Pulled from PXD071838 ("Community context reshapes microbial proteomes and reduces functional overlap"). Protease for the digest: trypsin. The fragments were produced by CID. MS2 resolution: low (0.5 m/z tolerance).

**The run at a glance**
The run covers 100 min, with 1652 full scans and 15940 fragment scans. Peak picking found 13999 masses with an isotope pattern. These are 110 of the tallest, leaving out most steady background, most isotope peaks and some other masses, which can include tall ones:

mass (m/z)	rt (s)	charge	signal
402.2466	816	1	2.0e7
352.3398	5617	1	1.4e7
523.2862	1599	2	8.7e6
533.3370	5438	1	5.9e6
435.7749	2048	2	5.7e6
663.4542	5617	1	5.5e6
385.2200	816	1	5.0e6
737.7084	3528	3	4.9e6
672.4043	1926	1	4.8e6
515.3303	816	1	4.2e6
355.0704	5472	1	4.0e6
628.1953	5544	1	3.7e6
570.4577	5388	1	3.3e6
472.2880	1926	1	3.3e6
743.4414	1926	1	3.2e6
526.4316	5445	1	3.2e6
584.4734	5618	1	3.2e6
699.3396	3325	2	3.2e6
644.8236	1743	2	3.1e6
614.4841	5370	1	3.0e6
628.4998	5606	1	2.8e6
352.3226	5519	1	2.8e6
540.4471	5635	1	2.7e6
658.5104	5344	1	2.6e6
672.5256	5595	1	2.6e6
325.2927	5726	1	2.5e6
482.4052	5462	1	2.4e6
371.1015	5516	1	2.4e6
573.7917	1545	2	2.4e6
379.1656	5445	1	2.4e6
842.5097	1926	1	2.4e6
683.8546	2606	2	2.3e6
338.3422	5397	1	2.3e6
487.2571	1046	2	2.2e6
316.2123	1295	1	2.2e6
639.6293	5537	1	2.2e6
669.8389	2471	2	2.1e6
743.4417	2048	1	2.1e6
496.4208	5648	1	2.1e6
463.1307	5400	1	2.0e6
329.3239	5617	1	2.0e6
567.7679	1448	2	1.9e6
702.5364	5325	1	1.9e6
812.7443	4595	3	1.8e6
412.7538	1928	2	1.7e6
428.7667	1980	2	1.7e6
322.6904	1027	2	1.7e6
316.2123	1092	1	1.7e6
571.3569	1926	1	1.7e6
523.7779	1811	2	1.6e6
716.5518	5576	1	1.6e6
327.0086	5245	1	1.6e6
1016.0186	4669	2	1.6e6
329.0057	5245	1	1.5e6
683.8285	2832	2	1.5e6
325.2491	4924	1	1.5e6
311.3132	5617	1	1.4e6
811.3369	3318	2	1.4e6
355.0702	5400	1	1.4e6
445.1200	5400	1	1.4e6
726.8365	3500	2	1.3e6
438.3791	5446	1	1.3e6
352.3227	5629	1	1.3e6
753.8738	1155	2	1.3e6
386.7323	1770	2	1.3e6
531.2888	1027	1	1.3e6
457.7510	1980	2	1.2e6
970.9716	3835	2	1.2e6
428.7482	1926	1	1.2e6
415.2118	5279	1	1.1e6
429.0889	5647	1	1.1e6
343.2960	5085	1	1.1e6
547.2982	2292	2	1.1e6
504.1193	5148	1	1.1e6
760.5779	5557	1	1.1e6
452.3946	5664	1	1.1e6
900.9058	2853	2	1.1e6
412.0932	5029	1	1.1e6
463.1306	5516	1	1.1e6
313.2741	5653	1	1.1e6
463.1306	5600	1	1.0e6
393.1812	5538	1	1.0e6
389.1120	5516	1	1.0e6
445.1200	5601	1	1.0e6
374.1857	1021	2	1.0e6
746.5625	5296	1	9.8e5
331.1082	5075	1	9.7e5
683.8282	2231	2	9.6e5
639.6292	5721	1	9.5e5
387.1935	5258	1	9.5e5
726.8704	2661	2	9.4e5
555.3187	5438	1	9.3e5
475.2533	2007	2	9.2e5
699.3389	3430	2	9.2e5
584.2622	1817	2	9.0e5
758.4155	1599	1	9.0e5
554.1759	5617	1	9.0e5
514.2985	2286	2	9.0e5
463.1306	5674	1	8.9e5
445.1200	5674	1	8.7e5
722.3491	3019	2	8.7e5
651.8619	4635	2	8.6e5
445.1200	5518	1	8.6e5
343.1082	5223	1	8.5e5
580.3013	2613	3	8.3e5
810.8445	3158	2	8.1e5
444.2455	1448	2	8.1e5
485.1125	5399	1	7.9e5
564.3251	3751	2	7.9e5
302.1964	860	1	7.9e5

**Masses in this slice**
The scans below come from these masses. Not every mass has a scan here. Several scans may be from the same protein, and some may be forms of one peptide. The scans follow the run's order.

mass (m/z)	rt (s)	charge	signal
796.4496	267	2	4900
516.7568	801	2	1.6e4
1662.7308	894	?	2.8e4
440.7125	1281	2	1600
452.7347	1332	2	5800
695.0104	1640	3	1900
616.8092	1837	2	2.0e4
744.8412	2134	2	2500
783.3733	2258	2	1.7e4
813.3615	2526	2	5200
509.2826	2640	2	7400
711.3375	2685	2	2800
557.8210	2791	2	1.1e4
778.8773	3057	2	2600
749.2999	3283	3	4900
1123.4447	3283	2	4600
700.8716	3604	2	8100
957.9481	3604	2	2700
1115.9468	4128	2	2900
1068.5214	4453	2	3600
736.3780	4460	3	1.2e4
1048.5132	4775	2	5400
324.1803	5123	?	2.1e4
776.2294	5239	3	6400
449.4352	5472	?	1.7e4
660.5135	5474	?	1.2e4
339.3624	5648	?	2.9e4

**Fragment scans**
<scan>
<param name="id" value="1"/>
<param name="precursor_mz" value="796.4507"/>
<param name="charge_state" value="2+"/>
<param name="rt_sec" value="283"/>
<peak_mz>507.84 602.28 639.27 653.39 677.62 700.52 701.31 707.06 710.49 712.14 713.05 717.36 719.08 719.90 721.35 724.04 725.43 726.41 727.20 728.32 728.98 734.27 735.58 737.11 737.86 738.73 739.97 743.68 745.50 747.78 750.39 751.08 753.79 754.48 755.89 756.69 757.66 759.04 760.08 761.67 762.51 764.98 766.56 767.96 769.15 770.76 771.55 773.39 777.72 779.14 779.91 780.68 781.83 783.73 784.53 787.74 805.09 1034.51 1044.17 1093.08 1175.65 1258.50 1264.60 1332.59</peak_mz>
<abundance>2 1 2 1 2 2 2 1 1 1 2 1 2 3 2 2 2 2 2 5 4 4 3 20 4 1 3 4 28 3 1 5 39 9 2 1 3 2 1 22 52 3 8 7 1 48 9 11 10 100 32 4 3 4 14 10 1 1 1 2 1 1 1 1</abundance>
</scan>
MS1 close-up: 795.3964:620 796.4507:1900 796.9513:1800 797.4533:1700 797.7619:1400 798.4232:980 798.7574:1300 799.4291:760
Candidate peptides: no reliable match

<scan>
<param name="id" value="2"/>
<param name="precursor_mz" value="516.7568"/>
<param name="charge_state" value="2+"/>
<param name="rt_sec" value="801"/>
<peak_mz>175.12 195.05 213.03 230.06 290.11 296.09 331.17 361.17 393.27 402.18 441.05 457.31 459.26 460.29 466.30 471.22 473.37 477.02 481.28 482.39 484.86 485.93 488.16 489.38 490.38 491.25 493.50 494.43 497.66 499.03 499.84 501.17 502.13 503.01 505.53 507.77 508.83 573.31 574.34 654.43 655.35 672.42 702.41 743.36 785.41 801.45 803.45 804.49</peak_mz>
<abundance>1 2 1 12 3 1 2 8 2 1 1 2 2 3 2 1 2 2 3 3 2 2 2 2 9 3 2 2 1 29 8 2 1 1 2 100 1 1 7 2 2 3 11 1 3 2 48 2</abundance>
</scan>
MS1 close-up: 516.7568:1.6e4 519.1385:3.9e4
Candidate peptides:
1. TQTQNVADR (confidence 0.99)
Fragment annotation: {"507.77": "p-H2O++", "803.45": "y7", "230.06": "b2", "702.41": "y6", "361.17": "y3", "574.34": "y5", "785.41": "y7-H2O", "460.29": "y4", "672.42": "b6", "290.11": "y2", "331.17": "b3", "655.35": "b6-NH3", "804.49": "y7 M+1"}

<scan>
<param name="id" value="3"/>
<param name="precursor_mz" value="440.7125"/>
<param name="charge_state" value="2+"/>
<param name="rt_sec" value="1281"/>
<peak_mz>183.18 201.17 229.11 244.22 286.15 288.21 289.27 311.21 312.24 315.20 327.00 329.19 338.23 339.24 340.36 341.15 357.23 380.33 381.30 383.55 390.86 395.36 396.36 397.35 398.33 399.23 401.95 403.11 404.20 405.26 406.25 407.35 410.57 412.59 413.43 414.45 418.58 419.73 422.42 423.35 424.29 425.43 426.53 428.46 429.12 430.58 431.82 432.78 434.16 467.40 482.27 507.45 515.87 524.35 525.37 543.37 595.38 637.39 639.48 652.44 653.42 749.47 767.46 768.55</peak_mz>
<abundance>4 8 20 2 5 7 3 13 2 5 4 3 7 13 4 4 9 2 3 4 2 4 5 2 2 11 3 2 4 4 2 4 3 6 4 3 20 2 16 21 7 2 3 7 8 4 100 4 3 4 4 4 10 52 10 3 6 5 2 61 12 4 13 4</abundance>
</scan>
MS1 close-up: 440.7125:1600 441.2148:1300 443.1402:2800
Candidate peptides:
1. IDGAGEYR (confidence 0.99)
Fragment annotation: {"431.82": "p-H2O++", "652.44": "y6", "524.35": "y4", "229.11": "b2", "767.46": "y7", "339.24": "b4-H2O", "653.42": "y6 M+1", "525.37": "y4 M+1", "357.23": "b4", "201.17": "a2", "338.23": "y2", "595.38": "y5", "396.36": "b5-H2O", "286.15": "b3", "467.40": "y3", "749.47": "y7-H2O", "768.55": "y7 M+1", "543.37": "b6"}

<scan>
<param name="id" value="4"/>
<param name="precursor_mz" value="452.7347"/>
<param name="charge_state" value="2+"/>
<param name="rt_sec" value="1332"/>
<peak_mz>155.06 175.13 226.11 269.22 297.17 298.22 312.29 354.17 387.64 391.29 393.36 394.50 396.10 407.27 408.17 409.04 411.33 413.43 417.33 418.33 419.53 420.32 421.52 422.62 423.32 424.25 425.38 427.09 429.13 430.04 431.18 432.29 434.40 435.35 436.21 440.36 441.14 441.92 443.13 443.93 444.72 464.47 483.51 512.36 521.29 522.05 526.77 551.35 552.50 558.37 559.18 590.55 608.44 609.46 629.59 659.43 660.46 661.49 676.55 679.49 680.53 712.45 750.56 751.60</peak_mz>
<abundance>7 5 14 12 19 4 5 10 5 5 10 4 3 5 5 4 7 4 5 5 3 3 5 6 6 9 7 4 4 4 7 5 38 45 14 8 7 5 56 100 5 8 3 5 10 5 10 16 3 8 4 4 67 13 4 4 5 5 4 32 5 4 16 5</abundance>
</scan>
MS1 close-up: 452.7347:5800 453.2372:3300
Candidate peptides:
1. GPAAGSAFAR (confidence 0.99)
Fragment annotation: {"443.93": "p-H2O++", "608.44": "y6", "679.49": "y7", "297.17": "b4", "551.35": "y5", "750.56": "y8", "226.11": "b3", "609.46": "y6 M+1", "269.22": "a4", "393.36": "y3", "354.17": "b5", "464.47": "y4", "155.06": "b2", "423.32": "b6-H2O", "680.53": "y7 M+1", "175.13": "y1", "512.36": "b7", "751.60": "y8 M+1", "659.43": "b8", "712.45": "b9-H2O", "552.50": "y5 M+1"}

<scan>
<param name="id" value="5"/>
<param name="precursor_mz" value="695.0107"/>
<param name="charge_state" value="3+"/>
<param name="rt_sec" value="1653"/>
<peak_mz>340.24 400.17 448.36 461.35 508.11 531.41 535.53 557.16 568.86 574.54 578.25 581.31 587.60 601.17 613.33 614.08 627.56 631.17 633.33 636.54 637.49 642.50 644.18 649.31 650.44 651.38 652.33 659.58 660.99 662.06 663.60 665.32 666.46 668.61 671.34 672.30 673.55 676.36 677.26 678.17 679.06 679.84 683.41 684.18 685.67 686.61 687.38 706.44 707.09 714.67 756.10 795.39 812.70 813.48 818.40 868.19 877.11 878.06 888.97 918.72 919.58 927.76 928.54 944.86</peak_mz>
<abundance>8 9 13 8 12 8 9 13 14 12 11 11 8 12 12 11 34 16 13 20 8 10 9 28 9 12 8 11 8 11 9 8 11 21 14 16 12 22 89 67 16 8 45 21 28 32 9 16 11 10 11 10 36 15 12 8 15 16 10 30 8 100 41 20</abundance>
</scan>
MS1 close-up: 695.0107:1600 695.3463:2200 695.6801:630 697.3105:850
Candidate peptides:
1. TQTQNVADRTGVYNSSVSR (confidence 0.99)
Fragment annotation: {"927.76": "y17++", "812.70": "y15++ or y7", "627.56": "b12-H2O++", "649.31": "y6", "636.54": "b12++", "706.44": "y13++", "672.30": "b6", "877.11": "y16++", "448.36": "y4", "818.40": "b15++", "613.33": "y11++", "756.10": "y14++", "650.44": "y6 M+1", "868.19": "y16-H2O++"}

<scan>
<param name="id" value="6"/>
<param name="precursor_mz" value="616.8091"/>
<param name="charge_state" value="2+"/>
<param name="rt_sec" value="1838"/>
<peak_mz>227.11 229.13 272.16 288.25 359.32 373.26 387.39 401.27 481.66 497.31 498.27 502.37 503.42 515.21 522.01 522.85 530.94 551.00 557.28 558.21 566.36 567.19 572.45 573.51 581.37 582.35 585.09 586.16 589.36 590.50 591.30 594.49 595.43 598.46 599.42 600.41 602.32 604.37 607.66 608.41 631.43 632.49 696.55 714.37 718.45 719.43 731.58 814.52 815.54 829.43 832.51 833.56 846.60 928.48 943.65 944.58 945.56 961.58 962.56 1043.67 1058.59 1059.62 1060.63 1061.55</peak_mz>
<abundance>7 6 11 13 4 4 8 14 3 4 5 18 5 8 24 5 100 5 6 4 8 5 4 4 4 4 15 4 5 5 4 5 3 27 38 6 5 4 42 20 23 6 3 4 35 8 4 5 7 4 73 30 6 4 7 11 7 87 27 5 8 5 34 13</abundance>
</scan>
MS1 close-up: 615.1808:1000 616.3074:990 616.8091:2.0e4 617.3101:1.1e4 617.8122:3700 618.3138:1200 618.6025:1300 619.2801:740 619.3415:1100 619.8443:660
Candidate peptides:
1. TAVENSEDVIR (confidence 0.99)
Fragment annotation: {"530.94": "y9++", "961.58": "y8", "832.51": "y7", "607.66": "p-H2O++", "718.45": "y6", "1060.63": "y9", "833.56": "y7 M+1", "962.56": "y8 M+1", "522.01": "y9-H2O++", "631.43": "y5", "502.37": "y4", "401.27": "b4", "288.25": "y2", "1061.55": "y9 M+1", "944.58": "y8-NH3", "272.16": "b3", "1058.59": "b10", "515.21": "b5", "387.39": "y3", "719.43": "y6 M+1", "566.36": "y10++", "815.54": "y7-NH3", "632.49": "y5 M+1", "498.27": "b5-NH3", "814.52": "y7-H2O", "1059.62": "b10 M+1", "503.42": "y4 M+1", "1043.67": "y9-NH3", "602.32": "b6", "928.48": "b9-NH3", "714.37": "b7-NH3", "373.26": "a4", "497.31": "b5-H2O", "829.43": "b8-NH3"}

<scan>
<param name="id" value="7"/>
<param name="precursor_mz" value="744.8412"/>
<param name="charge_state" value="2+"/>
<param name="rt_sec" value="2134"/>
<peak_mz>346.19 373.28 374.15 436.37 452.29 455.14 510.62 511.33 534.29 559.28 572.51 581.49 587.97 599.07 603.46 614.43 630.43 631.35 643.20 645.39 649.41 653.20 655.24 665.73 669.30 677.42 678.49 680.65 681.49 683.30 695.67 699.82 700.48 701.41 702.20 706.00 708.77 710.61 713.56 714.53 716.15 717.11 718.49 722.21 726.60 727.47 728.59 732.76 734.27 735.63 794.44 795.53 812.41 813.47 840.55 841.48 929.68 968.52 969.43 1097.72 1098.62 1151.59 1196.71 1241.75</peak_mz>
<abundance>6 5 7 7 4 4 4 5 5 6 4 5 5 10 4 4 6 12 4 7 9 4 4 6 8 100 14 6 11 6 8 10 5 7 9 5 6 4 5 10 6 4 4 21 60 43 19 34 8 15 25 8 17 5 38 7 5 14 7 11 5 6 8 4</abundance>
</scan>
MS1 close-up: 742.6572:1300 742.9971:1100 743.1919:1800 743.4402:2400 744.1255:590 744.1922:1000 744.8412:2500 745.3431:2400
Candidate peptides:
1. EYVEQYPQNYR (confidence 0.99)
Fragment annotation: {"677.42": "y5", "840.55": "y6", "794.44": "b6-H2O", "812.41": "b6", "968.52": "y7", "678.49": "y5 M+1", "631.35": "b5-H2O", "1097.72": "y8", "599.07": "y9++", "649.41": "b5", "795.53": "b6-H2O M+1", "1196.71": "y9", "969.43": "y7 M+1", "841.48": "y6 M+1", "1151.59": "b9", "813.47": "b6 M+1", "1098.62": "y8 M+1", "452.29": "y3"}

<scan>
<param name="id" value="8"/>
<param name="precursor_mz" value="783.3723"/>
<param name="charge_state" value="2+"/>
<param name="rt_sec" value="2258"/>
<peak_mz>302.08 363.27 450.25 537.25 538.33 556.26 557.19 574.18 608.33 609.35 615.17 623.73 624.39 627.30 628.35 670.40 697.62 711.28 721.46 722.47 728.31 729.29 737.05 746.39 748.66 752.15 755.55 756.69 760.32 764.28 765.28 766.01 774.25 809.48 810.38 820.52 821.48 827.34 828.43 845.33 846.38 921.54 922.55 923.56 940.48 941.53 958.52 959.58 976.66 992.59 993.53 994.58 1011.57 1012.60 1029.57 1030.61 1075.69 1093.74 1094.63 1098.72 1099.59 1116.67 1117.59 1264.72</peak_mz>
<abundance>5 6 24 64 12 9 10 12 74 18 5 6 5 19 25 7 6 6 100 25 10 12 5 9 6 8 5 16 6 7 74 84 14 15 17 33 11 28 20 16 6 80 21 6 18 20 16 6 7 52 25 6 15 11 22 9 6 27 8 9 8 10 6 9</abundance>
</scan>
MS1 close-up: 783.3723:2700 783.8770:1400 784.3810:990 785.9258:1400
Candidate peptides:
1. DGEGNTATVLASSTSR (confidence 0.99)
Fragment annotation: {"721.46": "y7", "921.54": "y9", "608.33": "y6", "537.25": "y5", "992.59": "y10", "820.52": "y8", "827.34": "b9-H2O", "1093.74": "y11", "628.35": "b7-NH3", "722.47": "y7 M+1", "993.53": "y10 M+1", "450.25": "y4", "1029.57": "b11", "922.55": "y9 M+1", "941.53": "b10-NH3", "627.30": "b7-H2O", "609.35": "y6 M+1", "940.48": "b10-H2O", "845.33": "b9", "958.52": "b10", "1011.57": "b11-H2O", "774.25": "p-H2O++", "574.18": "b6", "538.33": "y5 M+1", "729.29": "b8-NH3", "821.48": "y8 M+1", "1012.60": "b11-H2O M+1", "557.19": "b6-NH3", "728.31": "b8-H2O", "1116.67": "b12", "746.39": "b8", "556.26": "b6-H2O", "1030.61": "b11 M+1", "1264.72": "y13", "1094.63": "y11 M+1", "1117.59": "b12 M+1", "1075.69": "y11-H2O", "363.27": "y3", "697.62": "y14++", "959.58": "b10 M+1", "846.38": "b9 M+1", "302.08": "b3"}

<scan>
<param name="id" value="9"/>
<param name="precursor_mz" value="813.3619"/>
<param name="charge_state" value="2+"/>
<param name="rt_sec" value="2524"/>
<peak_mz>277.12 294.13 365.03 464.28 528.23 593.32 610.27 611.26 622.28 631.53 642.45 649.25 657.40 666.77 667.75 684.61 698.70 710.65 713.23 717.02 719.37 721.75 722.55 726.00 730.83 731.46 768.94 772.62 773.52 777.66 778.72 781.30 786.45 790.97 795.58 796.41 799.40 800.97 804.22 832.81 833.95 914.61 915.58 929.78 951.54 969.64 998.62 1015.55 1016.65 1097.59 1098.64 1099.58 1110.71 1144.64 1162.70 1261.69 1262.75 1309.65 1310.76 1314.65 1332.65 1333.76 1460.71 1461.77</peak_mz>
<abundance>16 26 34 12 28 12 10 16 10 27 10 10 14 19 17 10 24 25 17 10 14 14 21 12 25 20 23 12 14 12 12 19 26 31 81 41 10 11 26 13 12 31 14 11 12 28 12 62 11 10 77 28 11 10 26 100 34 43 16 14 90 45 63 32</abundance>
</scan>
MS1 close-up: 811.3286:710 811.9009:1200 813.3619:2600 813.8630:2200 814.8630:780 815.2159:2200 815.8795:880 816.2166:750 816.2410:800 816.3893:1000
Candidate peptides:
1. STQFFTKEEYAQM(ox) (confidence 0.99)
Fragment annotation: {"1261.69": "b10", "1332.65": "b11", "1098.64": "b9", "1460.71": "b12", "1015.55": "y8", "1333.76": "b11 M+1", "1309.65": "y10", "1262.75": "b10 M+1", "365.03": "y3", "1461.77": "b12 M+1", "914.61": "y7", "1099.58": "b9 M+1", "528.23": "y4", "969.64": "b8", "631.53": "b10++", "294.13": "y2", "786.45": "y6", "1162.70": "y9", "1310.76": "y10 M+1", "277.12": "y2-NH3", "611.26": "b5", "1314.65": "b11-H2O", "657.40": "y5", "915.58": "y7 M+1", "719.37": "y11++", "593.32": "b5-H2O", "464.28": "b4", "951.54": "b8-H2O", "1016.65": "y8 M+1", "1144.64": "y9-H2O"}

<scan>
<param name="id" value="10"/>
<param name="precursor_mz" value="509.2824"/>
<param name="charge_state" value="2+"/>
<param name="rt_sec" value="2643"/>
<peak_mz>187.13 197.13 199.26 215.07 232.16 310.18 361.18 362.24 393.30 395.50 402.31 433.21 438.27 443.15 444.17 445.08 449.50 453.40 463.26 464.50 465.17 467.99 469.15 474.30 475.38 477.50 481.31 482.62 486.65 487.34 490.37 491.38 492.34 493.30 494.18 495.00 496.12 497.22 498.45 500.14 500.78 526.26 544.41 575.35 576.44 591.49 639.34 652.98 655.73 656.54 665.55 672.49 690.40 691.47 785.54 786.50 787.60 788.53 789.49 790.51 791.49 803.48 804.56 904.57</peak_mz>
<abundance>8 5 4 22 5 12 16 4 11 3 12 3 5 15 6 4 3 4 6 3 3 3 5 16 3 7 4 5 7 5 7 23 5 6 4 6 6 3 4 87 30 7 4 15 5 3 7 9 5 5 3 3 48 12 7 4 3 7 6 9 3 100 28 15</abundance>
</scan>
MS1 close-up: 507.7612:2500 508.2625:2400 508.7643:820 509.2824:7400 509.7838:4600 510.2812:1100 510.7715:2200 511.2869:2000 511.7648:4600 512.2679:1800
Candidate peptides:
1. ITIDTIEGR (confidence 0.99)
Fragment annotation: {"803.48": "y7", "500.14": "p-H2O++", "690.40": "y6", "804.56": "y7 M+1", "215.07": "b2", "474.30": "y4", "361.18": "y3", "575.35": "y5", "904.57": "y8", "443.15": "b4", "691.47": "y6 M+1", "402.31": "y7++", "310.18": "b3-H2O", "393.30": "y7-H2O++", "187.13": "a2", "526.26": "b5-H2O", "639.34": "b6-H2O", "785.54": "y7-H2O", "444.17": "b4 M+1", "197.13": "b2-H2O", "232.16": "y2", "576.44": "y5 M+1", "544.41": "b5", "362.24": "y3 M+1", "475.38": "y4 M+1"}

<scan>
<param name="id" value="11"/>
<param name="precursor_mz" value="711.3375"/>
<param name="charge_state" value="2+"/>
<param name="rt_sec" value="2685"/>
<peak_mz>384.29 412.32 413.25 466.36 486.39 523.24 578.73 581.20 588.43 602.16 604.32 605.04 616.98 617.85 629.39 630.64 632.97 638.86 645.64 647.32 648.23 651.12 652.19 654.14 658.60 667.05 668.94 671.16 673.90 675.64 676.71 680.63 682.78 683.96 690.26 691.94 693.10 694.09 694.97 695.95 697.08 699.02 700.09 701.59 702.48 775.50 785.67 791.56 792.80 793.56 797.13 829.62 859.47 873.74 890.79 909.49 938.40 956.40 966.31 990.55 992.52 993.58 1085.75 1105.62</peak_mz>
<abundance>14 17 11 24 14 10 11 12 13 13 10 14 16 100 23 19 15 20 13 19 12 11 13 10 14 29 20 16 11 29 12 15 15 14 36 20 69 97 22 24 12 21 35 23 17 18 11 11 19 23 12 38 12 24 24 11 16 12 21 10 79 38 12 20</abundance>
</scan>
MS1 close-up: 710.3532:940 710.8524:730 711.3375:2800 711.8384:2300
Candidate peptides:
1. SGATIYEAYGAYR (confidence 0.99)
Fragment annotation: {"992.52": "y8", "829.62": "y7", "993.58": "y8 M+1", "466.36": "y4", "629.39": "y5", "1105.62": "y9", "412.32": "b5-H2O"}

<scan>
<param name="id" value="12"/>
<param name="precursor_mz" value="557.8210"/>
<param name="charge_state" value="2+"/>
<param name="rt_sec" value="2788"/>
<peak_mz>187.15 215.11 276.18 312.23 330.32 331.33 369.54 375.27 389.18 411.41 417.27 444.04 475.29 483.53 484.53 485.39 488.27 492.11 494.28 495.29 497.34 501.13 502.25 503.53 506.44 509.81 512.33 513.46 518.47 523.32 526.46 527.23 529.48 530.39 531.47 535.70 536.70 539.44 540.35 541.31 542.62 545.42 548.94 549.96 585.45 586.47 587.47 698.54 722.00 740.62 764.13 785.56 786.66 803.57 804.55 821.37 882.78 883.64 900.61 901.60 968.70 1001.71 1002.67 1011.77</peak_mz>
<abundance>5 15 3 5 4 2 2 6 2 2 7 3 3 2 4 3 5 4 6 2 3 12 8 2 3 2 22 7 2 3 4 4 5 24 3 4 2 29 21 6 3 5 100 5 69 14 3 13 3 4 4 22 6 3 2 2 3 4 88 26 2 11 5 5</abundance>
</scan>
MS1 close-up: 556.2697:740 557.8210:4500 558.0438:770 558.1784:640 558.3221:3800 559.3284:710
Candidate peptides:
1. LTDSLPIVEK (confidence 0.99)
Fragment annotation: {"548.94": "p-H2O++", "900.61": "y8", "585.45": "y5", "901.60": "y8 M+1", "530.39": "b5", "512.33": "b5-H2O", "785.56": "y7", "215.11": "b2", "586.47": "y5 M+1", "698.54": "y6", "1001.71": "y9", "417.27": "b4", "513.46": "b5-H2O M+1", "786.66": "y7 M+1", "375.27": "y3", "1002.67": "y9 M+1", "187.15": "a2", "312.23": "b3-H2O", "740.62": "b7", "330.32": "b3", "883.64": "y8-NH3", "531.47": "b5 M+1", "276.18": "y2", "968.70": "b9"}

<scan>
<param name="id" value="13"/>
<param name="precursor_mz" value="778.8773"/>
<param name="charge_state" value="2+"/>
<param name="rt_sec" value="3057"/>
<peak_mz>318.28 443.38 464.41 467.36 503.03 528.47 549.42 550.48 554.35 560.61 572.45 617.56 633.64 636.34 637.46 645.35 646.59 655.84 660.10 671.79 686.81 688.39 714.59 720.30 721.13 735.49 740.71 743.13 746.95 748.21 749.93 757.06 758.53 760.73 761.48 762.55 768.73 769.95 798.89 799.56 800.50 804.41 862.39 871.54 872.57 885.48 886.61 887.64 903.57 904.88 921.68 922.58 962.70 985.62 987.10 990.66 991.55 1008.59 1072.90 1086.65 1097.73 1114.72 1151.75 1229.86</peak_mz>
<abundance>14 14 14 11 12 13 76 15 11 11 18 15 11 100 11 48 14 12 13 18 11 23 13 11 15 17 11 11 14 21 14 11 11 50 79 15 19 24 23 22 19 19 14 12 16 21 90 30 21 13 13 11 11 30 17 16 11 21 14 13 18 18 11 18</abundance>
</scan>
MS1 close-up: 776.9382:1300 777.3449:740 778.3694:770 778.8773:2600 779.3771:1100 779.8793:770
Candidate peptides:
1. TIIDEVSYSPTM(ox)GK (confidence 0.99)
Fragment annotation: {"636.34": "y6", "886.61": "y8", "549.42": "y5", "887.64": "y8 M+1", "985.62": "y9", "769.95": "p-H2O++", "799.56": "y7", "1008.59": "b9", "903.57": "b8-H2O", "1114.72": "y10", "572.45": "b5", "1229.86": "y11", "990.66": "b9-H2O", "550.48": "y5 M+1", "443.38": "b4", "921.68": "b8", "637.46": "y6 M+1", "758.53": "b7", "554.35": "b5-H2O", "991.55": "b9-H2O M+1"}

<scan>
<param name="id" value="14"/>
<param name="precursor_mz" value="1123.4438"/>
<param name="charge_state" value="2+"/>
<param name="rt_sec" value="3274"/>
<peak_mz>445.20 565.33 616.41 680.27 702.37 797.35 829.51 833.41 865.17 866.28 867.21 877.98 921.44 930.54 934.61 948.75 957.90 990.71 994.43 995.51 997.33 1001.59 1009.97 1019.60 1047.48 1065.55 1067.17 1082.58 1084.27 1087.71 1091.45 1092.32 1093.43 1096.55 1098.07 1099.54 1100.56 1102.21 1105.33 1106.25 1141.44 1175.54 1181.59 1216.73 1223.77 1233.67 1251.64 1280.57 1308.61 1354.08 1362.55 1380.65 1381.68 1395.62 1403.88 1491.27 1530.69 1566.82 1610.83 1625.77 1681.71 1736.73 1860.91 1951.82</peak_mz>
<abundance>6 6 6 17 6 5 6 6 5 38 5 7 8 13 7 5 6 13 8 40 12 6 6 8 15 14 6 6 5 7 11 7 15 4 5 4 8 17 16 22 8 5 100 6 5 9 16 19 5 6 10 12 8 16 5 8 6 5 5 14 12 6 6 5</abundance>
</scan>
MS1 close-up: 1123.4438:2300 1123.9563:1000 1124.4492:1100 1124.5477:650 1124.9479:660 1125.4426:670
Candidate peptides:
1. ADLSSM(ox)TEDVWEGEDGDM(ox)AR (confidence 0.99)
Fragment annotation: {"1181.59": "y10", "995.51": "y9", "866.28": "y8", "1280.57": "y11", "680.27": "y6", "1395.62": "y12", "1251.64": "b11", "1047.48": "b10-H2O", "1065.55": "b10", "1625.77": "y14", "930.54": "y16++", "1681.71": "b15", "1380.65": "b12", "1362.55": "b12-H2O", "1233.67": "b11-H2O", "1381.68": "b12 M+1", "921.44": "y16-H2O++", "877.98": "y15-H2O++", "565.33": "y5", "833.41": "b8-H2O", "1566.82": "b14", "867.21": "y8 M+1"}

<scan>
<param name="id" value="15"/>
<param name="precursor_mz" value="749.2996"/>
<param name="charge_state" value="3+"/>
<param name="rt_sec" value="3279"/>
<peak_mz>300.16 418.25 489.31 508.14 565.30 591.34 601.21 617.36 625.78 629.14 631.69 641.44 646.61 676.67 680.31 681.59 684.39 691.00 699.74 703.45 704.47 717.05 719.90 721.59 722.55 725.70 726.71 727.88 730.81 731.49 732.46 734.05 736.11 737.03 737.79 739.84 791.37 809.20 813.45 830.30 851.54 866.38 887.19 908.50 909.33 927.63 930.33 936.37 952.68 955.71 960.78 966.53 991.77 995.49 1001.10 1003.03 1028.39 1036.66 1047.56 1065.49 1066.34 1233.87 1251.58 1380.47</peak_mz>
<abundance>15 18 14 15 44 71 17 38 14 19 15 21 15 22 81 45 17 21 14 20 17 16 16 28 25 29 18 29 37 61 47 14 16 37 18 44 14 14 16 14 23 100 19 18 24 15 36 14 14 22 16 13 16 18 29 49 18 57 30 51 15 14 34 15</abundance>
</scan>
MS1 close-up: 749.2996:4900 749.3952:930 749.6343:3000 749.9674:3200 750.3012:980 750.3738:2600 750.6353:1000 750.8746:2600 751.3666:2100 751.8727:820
The same neutral mass as scan 14, at another charge and at about the same time. Recurring here: that scan's b10, b11, b12, y5, y6, y8, y9 and y16++.
Candidate peptides:
1. ADLSSM(ox)TEDVWEGEDGDM(ox)AR (confidence 0.99)
Fragment annotation: {"866.38": "y8", "680.31": "y6", "591.34": "y10++", "1036.66": "b19++", "1065.49": "b10", "565.30": "y5", "617.36": "b11-H2O++", "930.33": "y16++", "1251.58": "b11", "1001.10": "b18++", "851.54": "b8", "691.00": "b12++", "887.19": "y15++", "995.49": "y9", "813.45": "y14++", "508.14": "y4", "1380.47": "b12", "927.63": "b17++", "1066.34": "b10 M+1", "300.16": "b3", "791.37": "y7-H2O", "966.53": "b9"}

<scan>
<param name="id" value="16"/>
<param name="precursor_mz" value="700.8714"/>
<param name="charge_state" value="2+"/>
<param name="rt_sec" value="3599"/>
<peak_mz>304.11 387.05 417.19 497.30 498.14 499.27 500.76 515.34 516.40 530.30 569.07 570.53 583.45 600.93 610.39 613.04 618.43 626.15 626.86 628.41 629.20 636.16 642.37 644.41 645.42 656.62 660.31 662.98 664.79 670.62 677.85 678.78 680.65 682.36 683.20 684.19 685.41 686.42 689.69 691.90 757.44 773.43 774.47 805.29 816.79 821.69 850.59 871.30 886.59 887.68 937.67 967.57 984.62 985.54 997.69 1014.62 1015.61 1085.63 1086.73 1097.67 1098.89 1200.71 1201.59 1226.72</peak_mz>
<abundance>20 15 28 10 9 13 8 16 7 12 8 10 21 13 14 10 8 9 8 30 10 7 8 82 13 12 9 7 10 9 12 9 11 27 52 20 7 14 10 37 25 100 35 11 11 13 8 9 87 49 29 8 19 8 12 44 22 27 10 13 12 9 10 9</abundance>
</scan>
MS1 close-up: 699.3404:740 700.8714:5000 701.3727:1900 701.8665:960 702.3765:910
Candidate peptides:
1. LSDAQLENILER (confidence 0.99)
Fragment annotation: {"773.43": "y6", "886.59": "y7", "644.41": "y5", "887.68": "y7 M+1", "1014.62": "y8", "691.90": "p-H2O++", "774.47": "y6 M+1", "628.41": "b6", "417.19": "y3", "1085.63": "y9", "757.44": "b7", "1015.61": "y8 M+1", "304.11": "y2", "984.62": "b9", "515.34": "b5", "610.39": "b6-H2O", "645.42": "y5 M+1", "1097.67": "b10", "600.93": "y10++", "530.30": "y4", "1086.73": "y9 M+1", "497.30": "b5-H2O", "1200.71": "y10", "1226.72": "b11", "985.54": "b9 M+1", "967.57": "b9-NH3", "516.40": "b5 M+1"}

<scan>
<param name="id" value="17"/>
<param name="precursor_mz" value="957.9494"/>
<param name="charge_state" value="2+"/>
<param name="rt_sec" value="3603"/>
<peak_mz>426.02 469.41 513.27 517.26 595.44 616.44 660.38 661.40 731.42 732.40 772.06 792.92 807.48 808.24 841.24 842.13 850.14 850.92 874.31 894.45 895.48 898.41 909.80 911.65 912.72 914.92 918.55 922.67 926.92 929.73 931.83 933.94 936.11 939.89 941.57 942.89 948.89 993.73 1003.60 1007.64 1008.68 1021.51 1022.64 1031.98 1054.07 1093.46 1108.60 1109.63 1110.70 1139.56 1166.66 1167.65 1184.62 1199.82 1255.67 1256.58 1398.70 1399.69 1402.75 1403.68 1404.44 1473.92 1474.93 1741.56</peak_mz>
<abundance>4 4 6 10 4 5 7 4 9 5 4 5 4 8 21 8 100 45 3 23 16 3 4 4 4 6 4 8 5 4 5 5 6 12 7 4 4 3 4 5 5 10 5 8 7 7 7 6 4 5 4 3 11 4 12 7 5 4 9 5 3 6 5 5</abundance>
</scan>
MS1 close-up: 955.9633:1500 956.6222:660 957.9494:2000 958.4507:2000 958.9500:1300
Candidate peptides:
1. TDPQAFM(ox)TIYDVNEVR (confidence 0.99)
Fragment annotation: {"850.14": "y14++", "894.45": "y7", "841.24": "y14-H2O++", "895.48": "y7 M+1", "1255.67": "y10", "1184.62": "b10", "1021.51": "b9", "517.26": "y4", "731.42": "y6", "1402.75": "y11", "1256.58": "y10 M+1", "660.38": "b6", "1108.60": "y9", "513.27": "b5", "616.44": "y5", "1398.70": "b12", "1403.68": "y11 M+1", "732.40": "y6 M+1", "1007.64": "y8", "1022.64": "b9 M+1", "807.48": "b7", "1003.60": "b9-H2O", "1399.69": "b12 M+1", "661.40": "b6 M+1", "1166.66": "b10-H2O"}

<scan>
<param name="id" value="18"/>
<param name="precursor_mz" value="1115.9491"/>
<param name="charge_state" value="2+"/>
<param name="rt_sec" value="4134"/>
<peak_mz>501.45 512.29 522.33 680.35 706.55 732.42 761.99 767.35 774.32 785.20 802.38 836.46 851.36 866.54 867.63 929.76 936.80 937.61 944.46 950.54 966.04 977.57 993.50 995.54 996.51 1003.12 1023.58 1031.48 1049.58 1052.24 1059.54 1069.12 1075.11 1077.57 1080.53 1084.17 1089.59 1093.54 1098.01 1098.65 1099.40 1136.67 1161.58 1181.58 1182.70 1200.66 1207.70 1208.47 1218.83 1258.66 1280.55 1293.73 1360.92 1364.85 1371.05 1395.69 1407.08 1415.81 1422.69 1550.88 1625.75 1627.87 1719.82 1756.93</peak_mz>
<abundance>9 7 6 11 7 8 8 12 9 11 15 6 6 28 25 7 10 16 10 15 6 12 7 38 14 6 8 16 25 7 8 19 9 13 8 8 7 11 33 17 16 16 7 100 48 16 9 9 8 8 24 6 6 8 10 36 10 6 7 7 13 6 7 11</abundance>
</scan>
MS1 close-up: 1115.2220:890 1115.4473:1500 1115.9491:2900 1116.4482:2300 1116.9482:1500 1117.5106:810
Candidate peptides:
1. ADLSSMTEDVWEGEDGDM(ox)AR selected as M+1 (confidence 0.99)
Fragment annotation: {"1181.58": "y10", "1182.70": "y10 M+1", "995.54": "y9", "1395.69": "y12", "866.54": "y8", "1049.58": "b10", "1280.55": "y11", "1031.48": "b10-H2O", "950.54": "b9", "996.51": "y9 M+1", "1625.75": "y14", "977.57": "y9-H2O", "680.35": "y6", "1756.93": "y15", "706.55": "b7", "1550.88": "b14", "966.04": "y17++"}

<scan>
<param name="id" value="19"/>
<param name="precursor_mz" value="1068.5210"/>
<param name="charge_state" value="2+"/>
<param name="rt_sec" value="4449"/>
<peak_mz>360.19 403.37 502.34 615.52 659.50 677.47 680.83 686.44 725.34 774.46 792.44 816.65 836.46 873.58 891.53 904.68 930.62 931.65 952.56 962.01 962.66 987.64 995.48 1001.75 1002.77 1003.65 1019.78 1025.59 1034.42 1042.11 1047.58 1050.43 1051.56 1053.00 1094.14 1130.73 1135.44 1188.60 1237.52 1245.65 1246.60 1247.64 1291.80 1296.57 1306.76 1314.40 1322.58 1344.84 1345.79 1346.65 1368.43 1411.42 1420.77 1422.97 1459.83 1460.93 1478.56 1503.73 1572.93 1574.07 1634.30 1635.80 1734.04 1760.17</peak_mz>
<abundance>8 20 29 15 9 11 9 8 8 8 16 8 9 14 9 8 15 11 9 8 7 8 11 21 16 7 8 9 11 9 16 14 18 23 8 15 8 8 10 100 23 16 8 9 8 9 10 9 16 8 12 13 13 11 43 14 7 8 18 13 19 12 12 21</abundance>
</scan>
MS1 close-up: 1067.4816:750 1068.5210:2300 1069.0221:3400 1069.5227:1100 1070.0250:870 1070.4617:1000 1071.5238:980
Candidate peptides:
1. TLYGELDVDEADEAIVLDR (confidence 0.99)
Fragment annotation: {"1245.65": "y11", "1459.83": "y13", "502.34": "y4", "1246.60": "y11 M+1", "1001.75": "y9", "403.37": "y3", "1572.93": "y14", "792.44": "b7", "1002.77": "y9 M+1", "615.52": "y5", "1130.73": "y10", "930.62": "y8", "1460.93": "y13 M+1", "873.58": "b8-H2O", "1574.07": "y14 M+1", "1734.04": "b16", "677.47": "b6", "931.65": "y8 M+1", "659.50": "b6-H2O", "891.53": "b8", "1344.84": "y12", "774.46": "b7-H2O", "1503.73": "b14-H2O", "1188.60": "b11-H2O", "1135.44": "b10", "686.44": "y6"}

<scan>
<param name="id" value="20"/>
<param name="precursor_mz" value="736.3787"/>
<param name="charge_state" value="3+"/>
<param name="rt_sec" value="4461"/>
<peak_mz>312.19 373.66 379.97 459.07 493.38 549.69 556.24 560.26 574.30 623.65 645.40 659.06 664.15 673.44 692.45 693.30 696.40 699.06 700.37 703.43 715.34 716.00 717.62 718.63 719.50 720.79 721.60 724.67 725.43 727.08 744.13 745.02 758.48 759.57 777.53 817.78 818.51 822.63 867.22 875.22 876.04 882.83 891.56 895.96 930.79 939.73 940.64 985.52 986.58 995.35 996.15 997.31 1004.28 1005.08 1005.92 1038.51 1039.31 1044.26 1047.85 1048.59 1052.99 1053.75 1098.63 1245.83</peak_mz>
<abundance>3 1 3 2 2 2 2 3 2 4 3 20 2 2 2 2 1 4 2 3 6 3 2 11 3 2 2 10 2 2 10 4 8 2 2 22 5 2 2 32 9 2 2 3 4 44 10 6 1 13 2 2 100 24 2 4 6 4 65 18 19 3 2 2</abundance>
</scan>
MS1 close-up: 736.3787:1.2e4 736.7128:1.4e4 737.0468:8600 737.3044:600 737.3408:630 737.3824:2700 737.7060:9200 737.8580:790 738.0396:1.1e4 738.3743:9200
Candidate peptides:
1. LSEEDFGIAFINLPEEQKK (confidence 0.99)
Fragment annotation: {"1004.28": "y17++", "1047.85": "y18++", "939.73": "y16++", "875.22": "y15++", "817.78": "y14++", "659.06": "y11++", "995.35": "y17-H2O++ or y17-NH3++", "744.13": "y13++", "758.48": "y6", "985.52": "y8", "715.34": "y12++", "623.65": "y10++", "703.43": "b6-H2O", "312.19": "b3-H2O", "574.30": "b5", "556.24": "b5-H2O", "891.56": "b8", "759.57": "y6 M+1", "1098.63": "y9", "986.58": "y8 M+1"}

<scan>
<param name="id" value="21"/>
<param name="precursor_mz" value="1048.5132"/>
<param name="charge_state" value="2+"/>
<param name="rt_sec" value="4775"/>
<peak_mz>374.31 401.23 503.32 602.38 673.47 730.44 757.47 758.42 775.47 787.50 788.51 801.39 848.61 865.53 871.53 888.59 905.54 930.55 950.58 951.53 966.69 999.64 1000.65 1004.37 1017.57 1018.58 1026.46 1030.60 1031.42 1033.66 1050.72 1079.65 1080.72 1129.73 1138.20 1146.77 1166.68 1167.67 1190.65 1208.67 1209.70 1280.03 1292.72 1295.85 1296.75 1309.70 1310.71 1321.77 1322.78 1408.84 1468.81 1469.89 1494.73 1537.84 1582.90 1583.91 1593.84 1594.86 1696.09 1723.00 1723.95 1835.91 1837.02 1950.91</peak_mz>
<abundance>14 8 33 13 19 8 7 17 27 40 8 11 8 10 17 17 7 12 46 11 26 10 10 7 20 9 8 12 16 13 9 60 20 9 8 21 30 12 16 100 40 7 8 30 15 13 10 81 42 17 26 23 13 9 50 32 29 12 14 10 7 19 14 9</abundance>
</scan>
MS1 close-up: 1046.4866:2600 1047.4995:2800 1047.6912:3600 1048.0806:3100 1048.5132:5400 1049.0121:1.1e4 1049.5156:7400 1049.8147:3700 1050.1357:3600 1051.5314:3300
Candidate peptides:
1. DGDIINFLEEYNAVELGGK (confidence 0.99)
Fragment annotation: {"1208.67": "y11", "1321.77": "y12", "1079.65": "y10", "1582.90": "y14", "950.58": "y9", "1322.78": "y12 M+1", "787.50": "y8", "1209.70": "y11 M+1", "503.32": "y5", "1583.91": "y14 M+1", "1593.84": "b14", "775.47": "b7", "1468.81": "y13", "1469.89": "y13 M+1", "1080.72": "y10 M+1", "1017.57": "b9", "673.47": "y7", "1835.91": "b16", "758.42": "b7-NH3", "888.59": "b8", "871.53": "b8-NH3", "1190.65": "y11-H2O", "1696.09": "y15", "374.31": "y4", "1837.02": "b16 M+1", "1494.73": "b13", "602.38": "y6", "1309.70": "b11", "1594.86": "b14 M+1", "951.53": "y9 M+1", "1310.71": "b11 M+1", "1723.00": "b15", "999.64": "b9-H2O", "1018.58": "b9 M+1", "1292.72": "b11-NH3", "401.23": "b4", "848.61": "y15++", "788.51": "y8 M+1", "1723.95": "b15 M+1", "757.47": "b7-H2O"}

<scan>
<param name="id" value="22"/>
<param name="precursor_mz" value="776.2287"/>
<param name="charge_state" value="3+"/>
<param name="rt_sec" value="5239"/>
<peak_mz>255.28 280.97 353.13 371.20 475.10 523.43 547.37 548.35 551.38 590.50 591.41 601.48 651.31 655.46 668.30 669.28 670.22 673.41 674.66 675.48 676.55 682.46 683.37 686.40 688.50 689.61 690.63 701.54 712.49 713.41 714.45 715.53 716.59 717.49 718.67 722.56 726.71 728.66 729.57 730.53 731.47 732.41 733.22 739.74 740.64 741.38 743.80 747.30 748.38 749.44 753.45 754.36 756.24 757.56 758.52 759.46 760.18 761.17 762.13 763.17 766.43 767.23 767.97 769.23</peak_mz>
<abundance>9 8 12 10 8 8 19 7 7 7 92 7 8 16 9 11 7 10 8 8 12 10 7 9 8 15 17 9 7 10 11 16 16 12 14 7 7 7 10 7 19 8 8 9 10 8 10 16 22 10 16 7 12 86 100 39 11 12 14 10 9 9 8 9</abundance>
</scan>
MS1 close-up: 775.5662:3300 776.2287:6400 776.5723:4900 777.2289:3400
Candidate peptides: unassigned

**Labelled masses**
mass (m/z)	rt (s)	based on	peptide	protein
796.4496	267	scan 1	unknown	-
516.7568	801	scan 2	TQTQNVADR	Uncharacterized protein (A0A1M6GQI3)
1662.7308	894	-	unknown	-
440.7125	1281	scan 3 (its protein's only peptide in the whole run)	IDGAGEYR	Multiple sugar transport system permease protein (A0A1M6DC42) (rests on one peptide)
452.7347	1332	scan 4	GPAAGSAFAR	Uncharacterized protein (A0A1M6GQI3)
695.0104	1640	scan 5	TQTQNVADRTGVYNSSVSR	Uncharacterized protein (A0A1M6GQI3)
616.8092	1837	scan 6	TAVENSEDVIR	Uncharacterized membrane-anchored protein YitT, contains DUF161 and DUF2179 domains (A0A1M5ZM70)
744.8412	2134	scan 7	EYVEQYPQNYR	Uncharacterized protein (A0A1M6GQI3)
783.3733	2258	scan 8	DGEGNTATVLASSTSR	Spore germination protein YaaH (A0A1M5XXX9)
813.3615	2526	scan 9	STQFFTKEEYAQM(ox)	Uncharacterized protein (A0A1M6GAR0)
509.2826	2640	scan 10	ITIDTIEGR	DNA-directed DNA polymerase (A0A1M5Z9G0)
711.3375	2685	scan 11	SGATIYEAYGAYR	Uncharacterized membrane-anchored protein YitT, contains DUF161 and DUF2179 domains (A0A1M5ZM70)
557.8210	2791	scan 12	LTDSLPIVEK	Uncharacterized protein (A0A1M6GAR0)
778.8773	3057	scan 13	TIIDEVSYSPTM(ox)GK	DNA-directed DNA polymerase (A0A1M5Z9G0)
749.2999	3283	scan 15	ADLSSM(ox)TEDVWEGEDGDM(ox)AR	Uncharacterized protein (A0A1M6GQI3)
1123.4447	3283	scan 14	ADLSSM(ox)TEDVWEGEDGDM(ox)AR	Uncharacterized protein (A0A1M6GQI3)
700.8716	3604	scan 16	LSDAQLENILER	Uncharacterized protein (A0A1M6GQI3)
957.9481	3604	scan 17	TDPQAFM(ox)TIYDVNEVR	Uncharacterized membrane-anchored protein YitT, contains DUF161 and DUF2179 domains (A0A1M5ZM70)
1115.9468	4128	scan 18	ADLSSMTEDVWEGEDGDM(ox)AR selected as M+1	Uncharacterized protein (A0A1M6GQI3)
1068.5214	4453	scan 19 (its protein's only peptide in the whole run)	TLYGELDVDEADEAIVLDR	Cell division ATP-binding protein FtsE (A0AA37MKN5) (rests on one peptide)
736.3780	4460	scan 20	LSEEDFGIAFINLPEEQKK	Uncharacterized protein (A0A1M6GQI3)
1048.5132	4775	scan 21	DGDIINFLEEYNAVELGGK	Uncharacterized protein (A0A1M6GQI3)
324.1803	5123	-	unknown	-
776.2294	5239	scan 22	unknown	-
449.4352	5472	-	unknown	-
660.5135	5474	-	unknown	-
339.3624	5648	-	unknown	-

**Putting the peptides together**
- Scans 2, 4, 5, 7, 14, 15, 16, 18, 20 and 21: 8 peptides of Uncharacterized protein (SAMN02745229_04124, A0A1M6GQI3, Butyrivibrio fibrisolvens). These scans cover residues 35-54, 174-192, 235-265, 277-295, 320-329 and 1109-1119 of its 1223 residues.
- Scans 6, 11 and 17: 3 peptides of Uncharacterized membrane-anchored protein YitT, contains DUF161 and DUF2179 domains (SAMN02745229_02421, A0A1M5ZM70, Butyrivibrio fibrisolvens). These scans cover residues 10-20, 242-254 and 280-295 of its 306 residues.
- Scans 9 and 12: 2 peptides of Uncharacterized protein (SAMN02745229_04058, A0A1M6GAR0, Butyrivibrio fibrisolvens). These scans cover residues 145-154 and 501-513 of its 513 residues.
- Scans 10 and 13: 2 peptides of DNA-directed DNA polymerase (SAMN02745229_02097, A0A1M5Z9G0, Butyrivibrio fibrisolvens). These scans cover residues 106-119 and 178-186 of its 612 residues.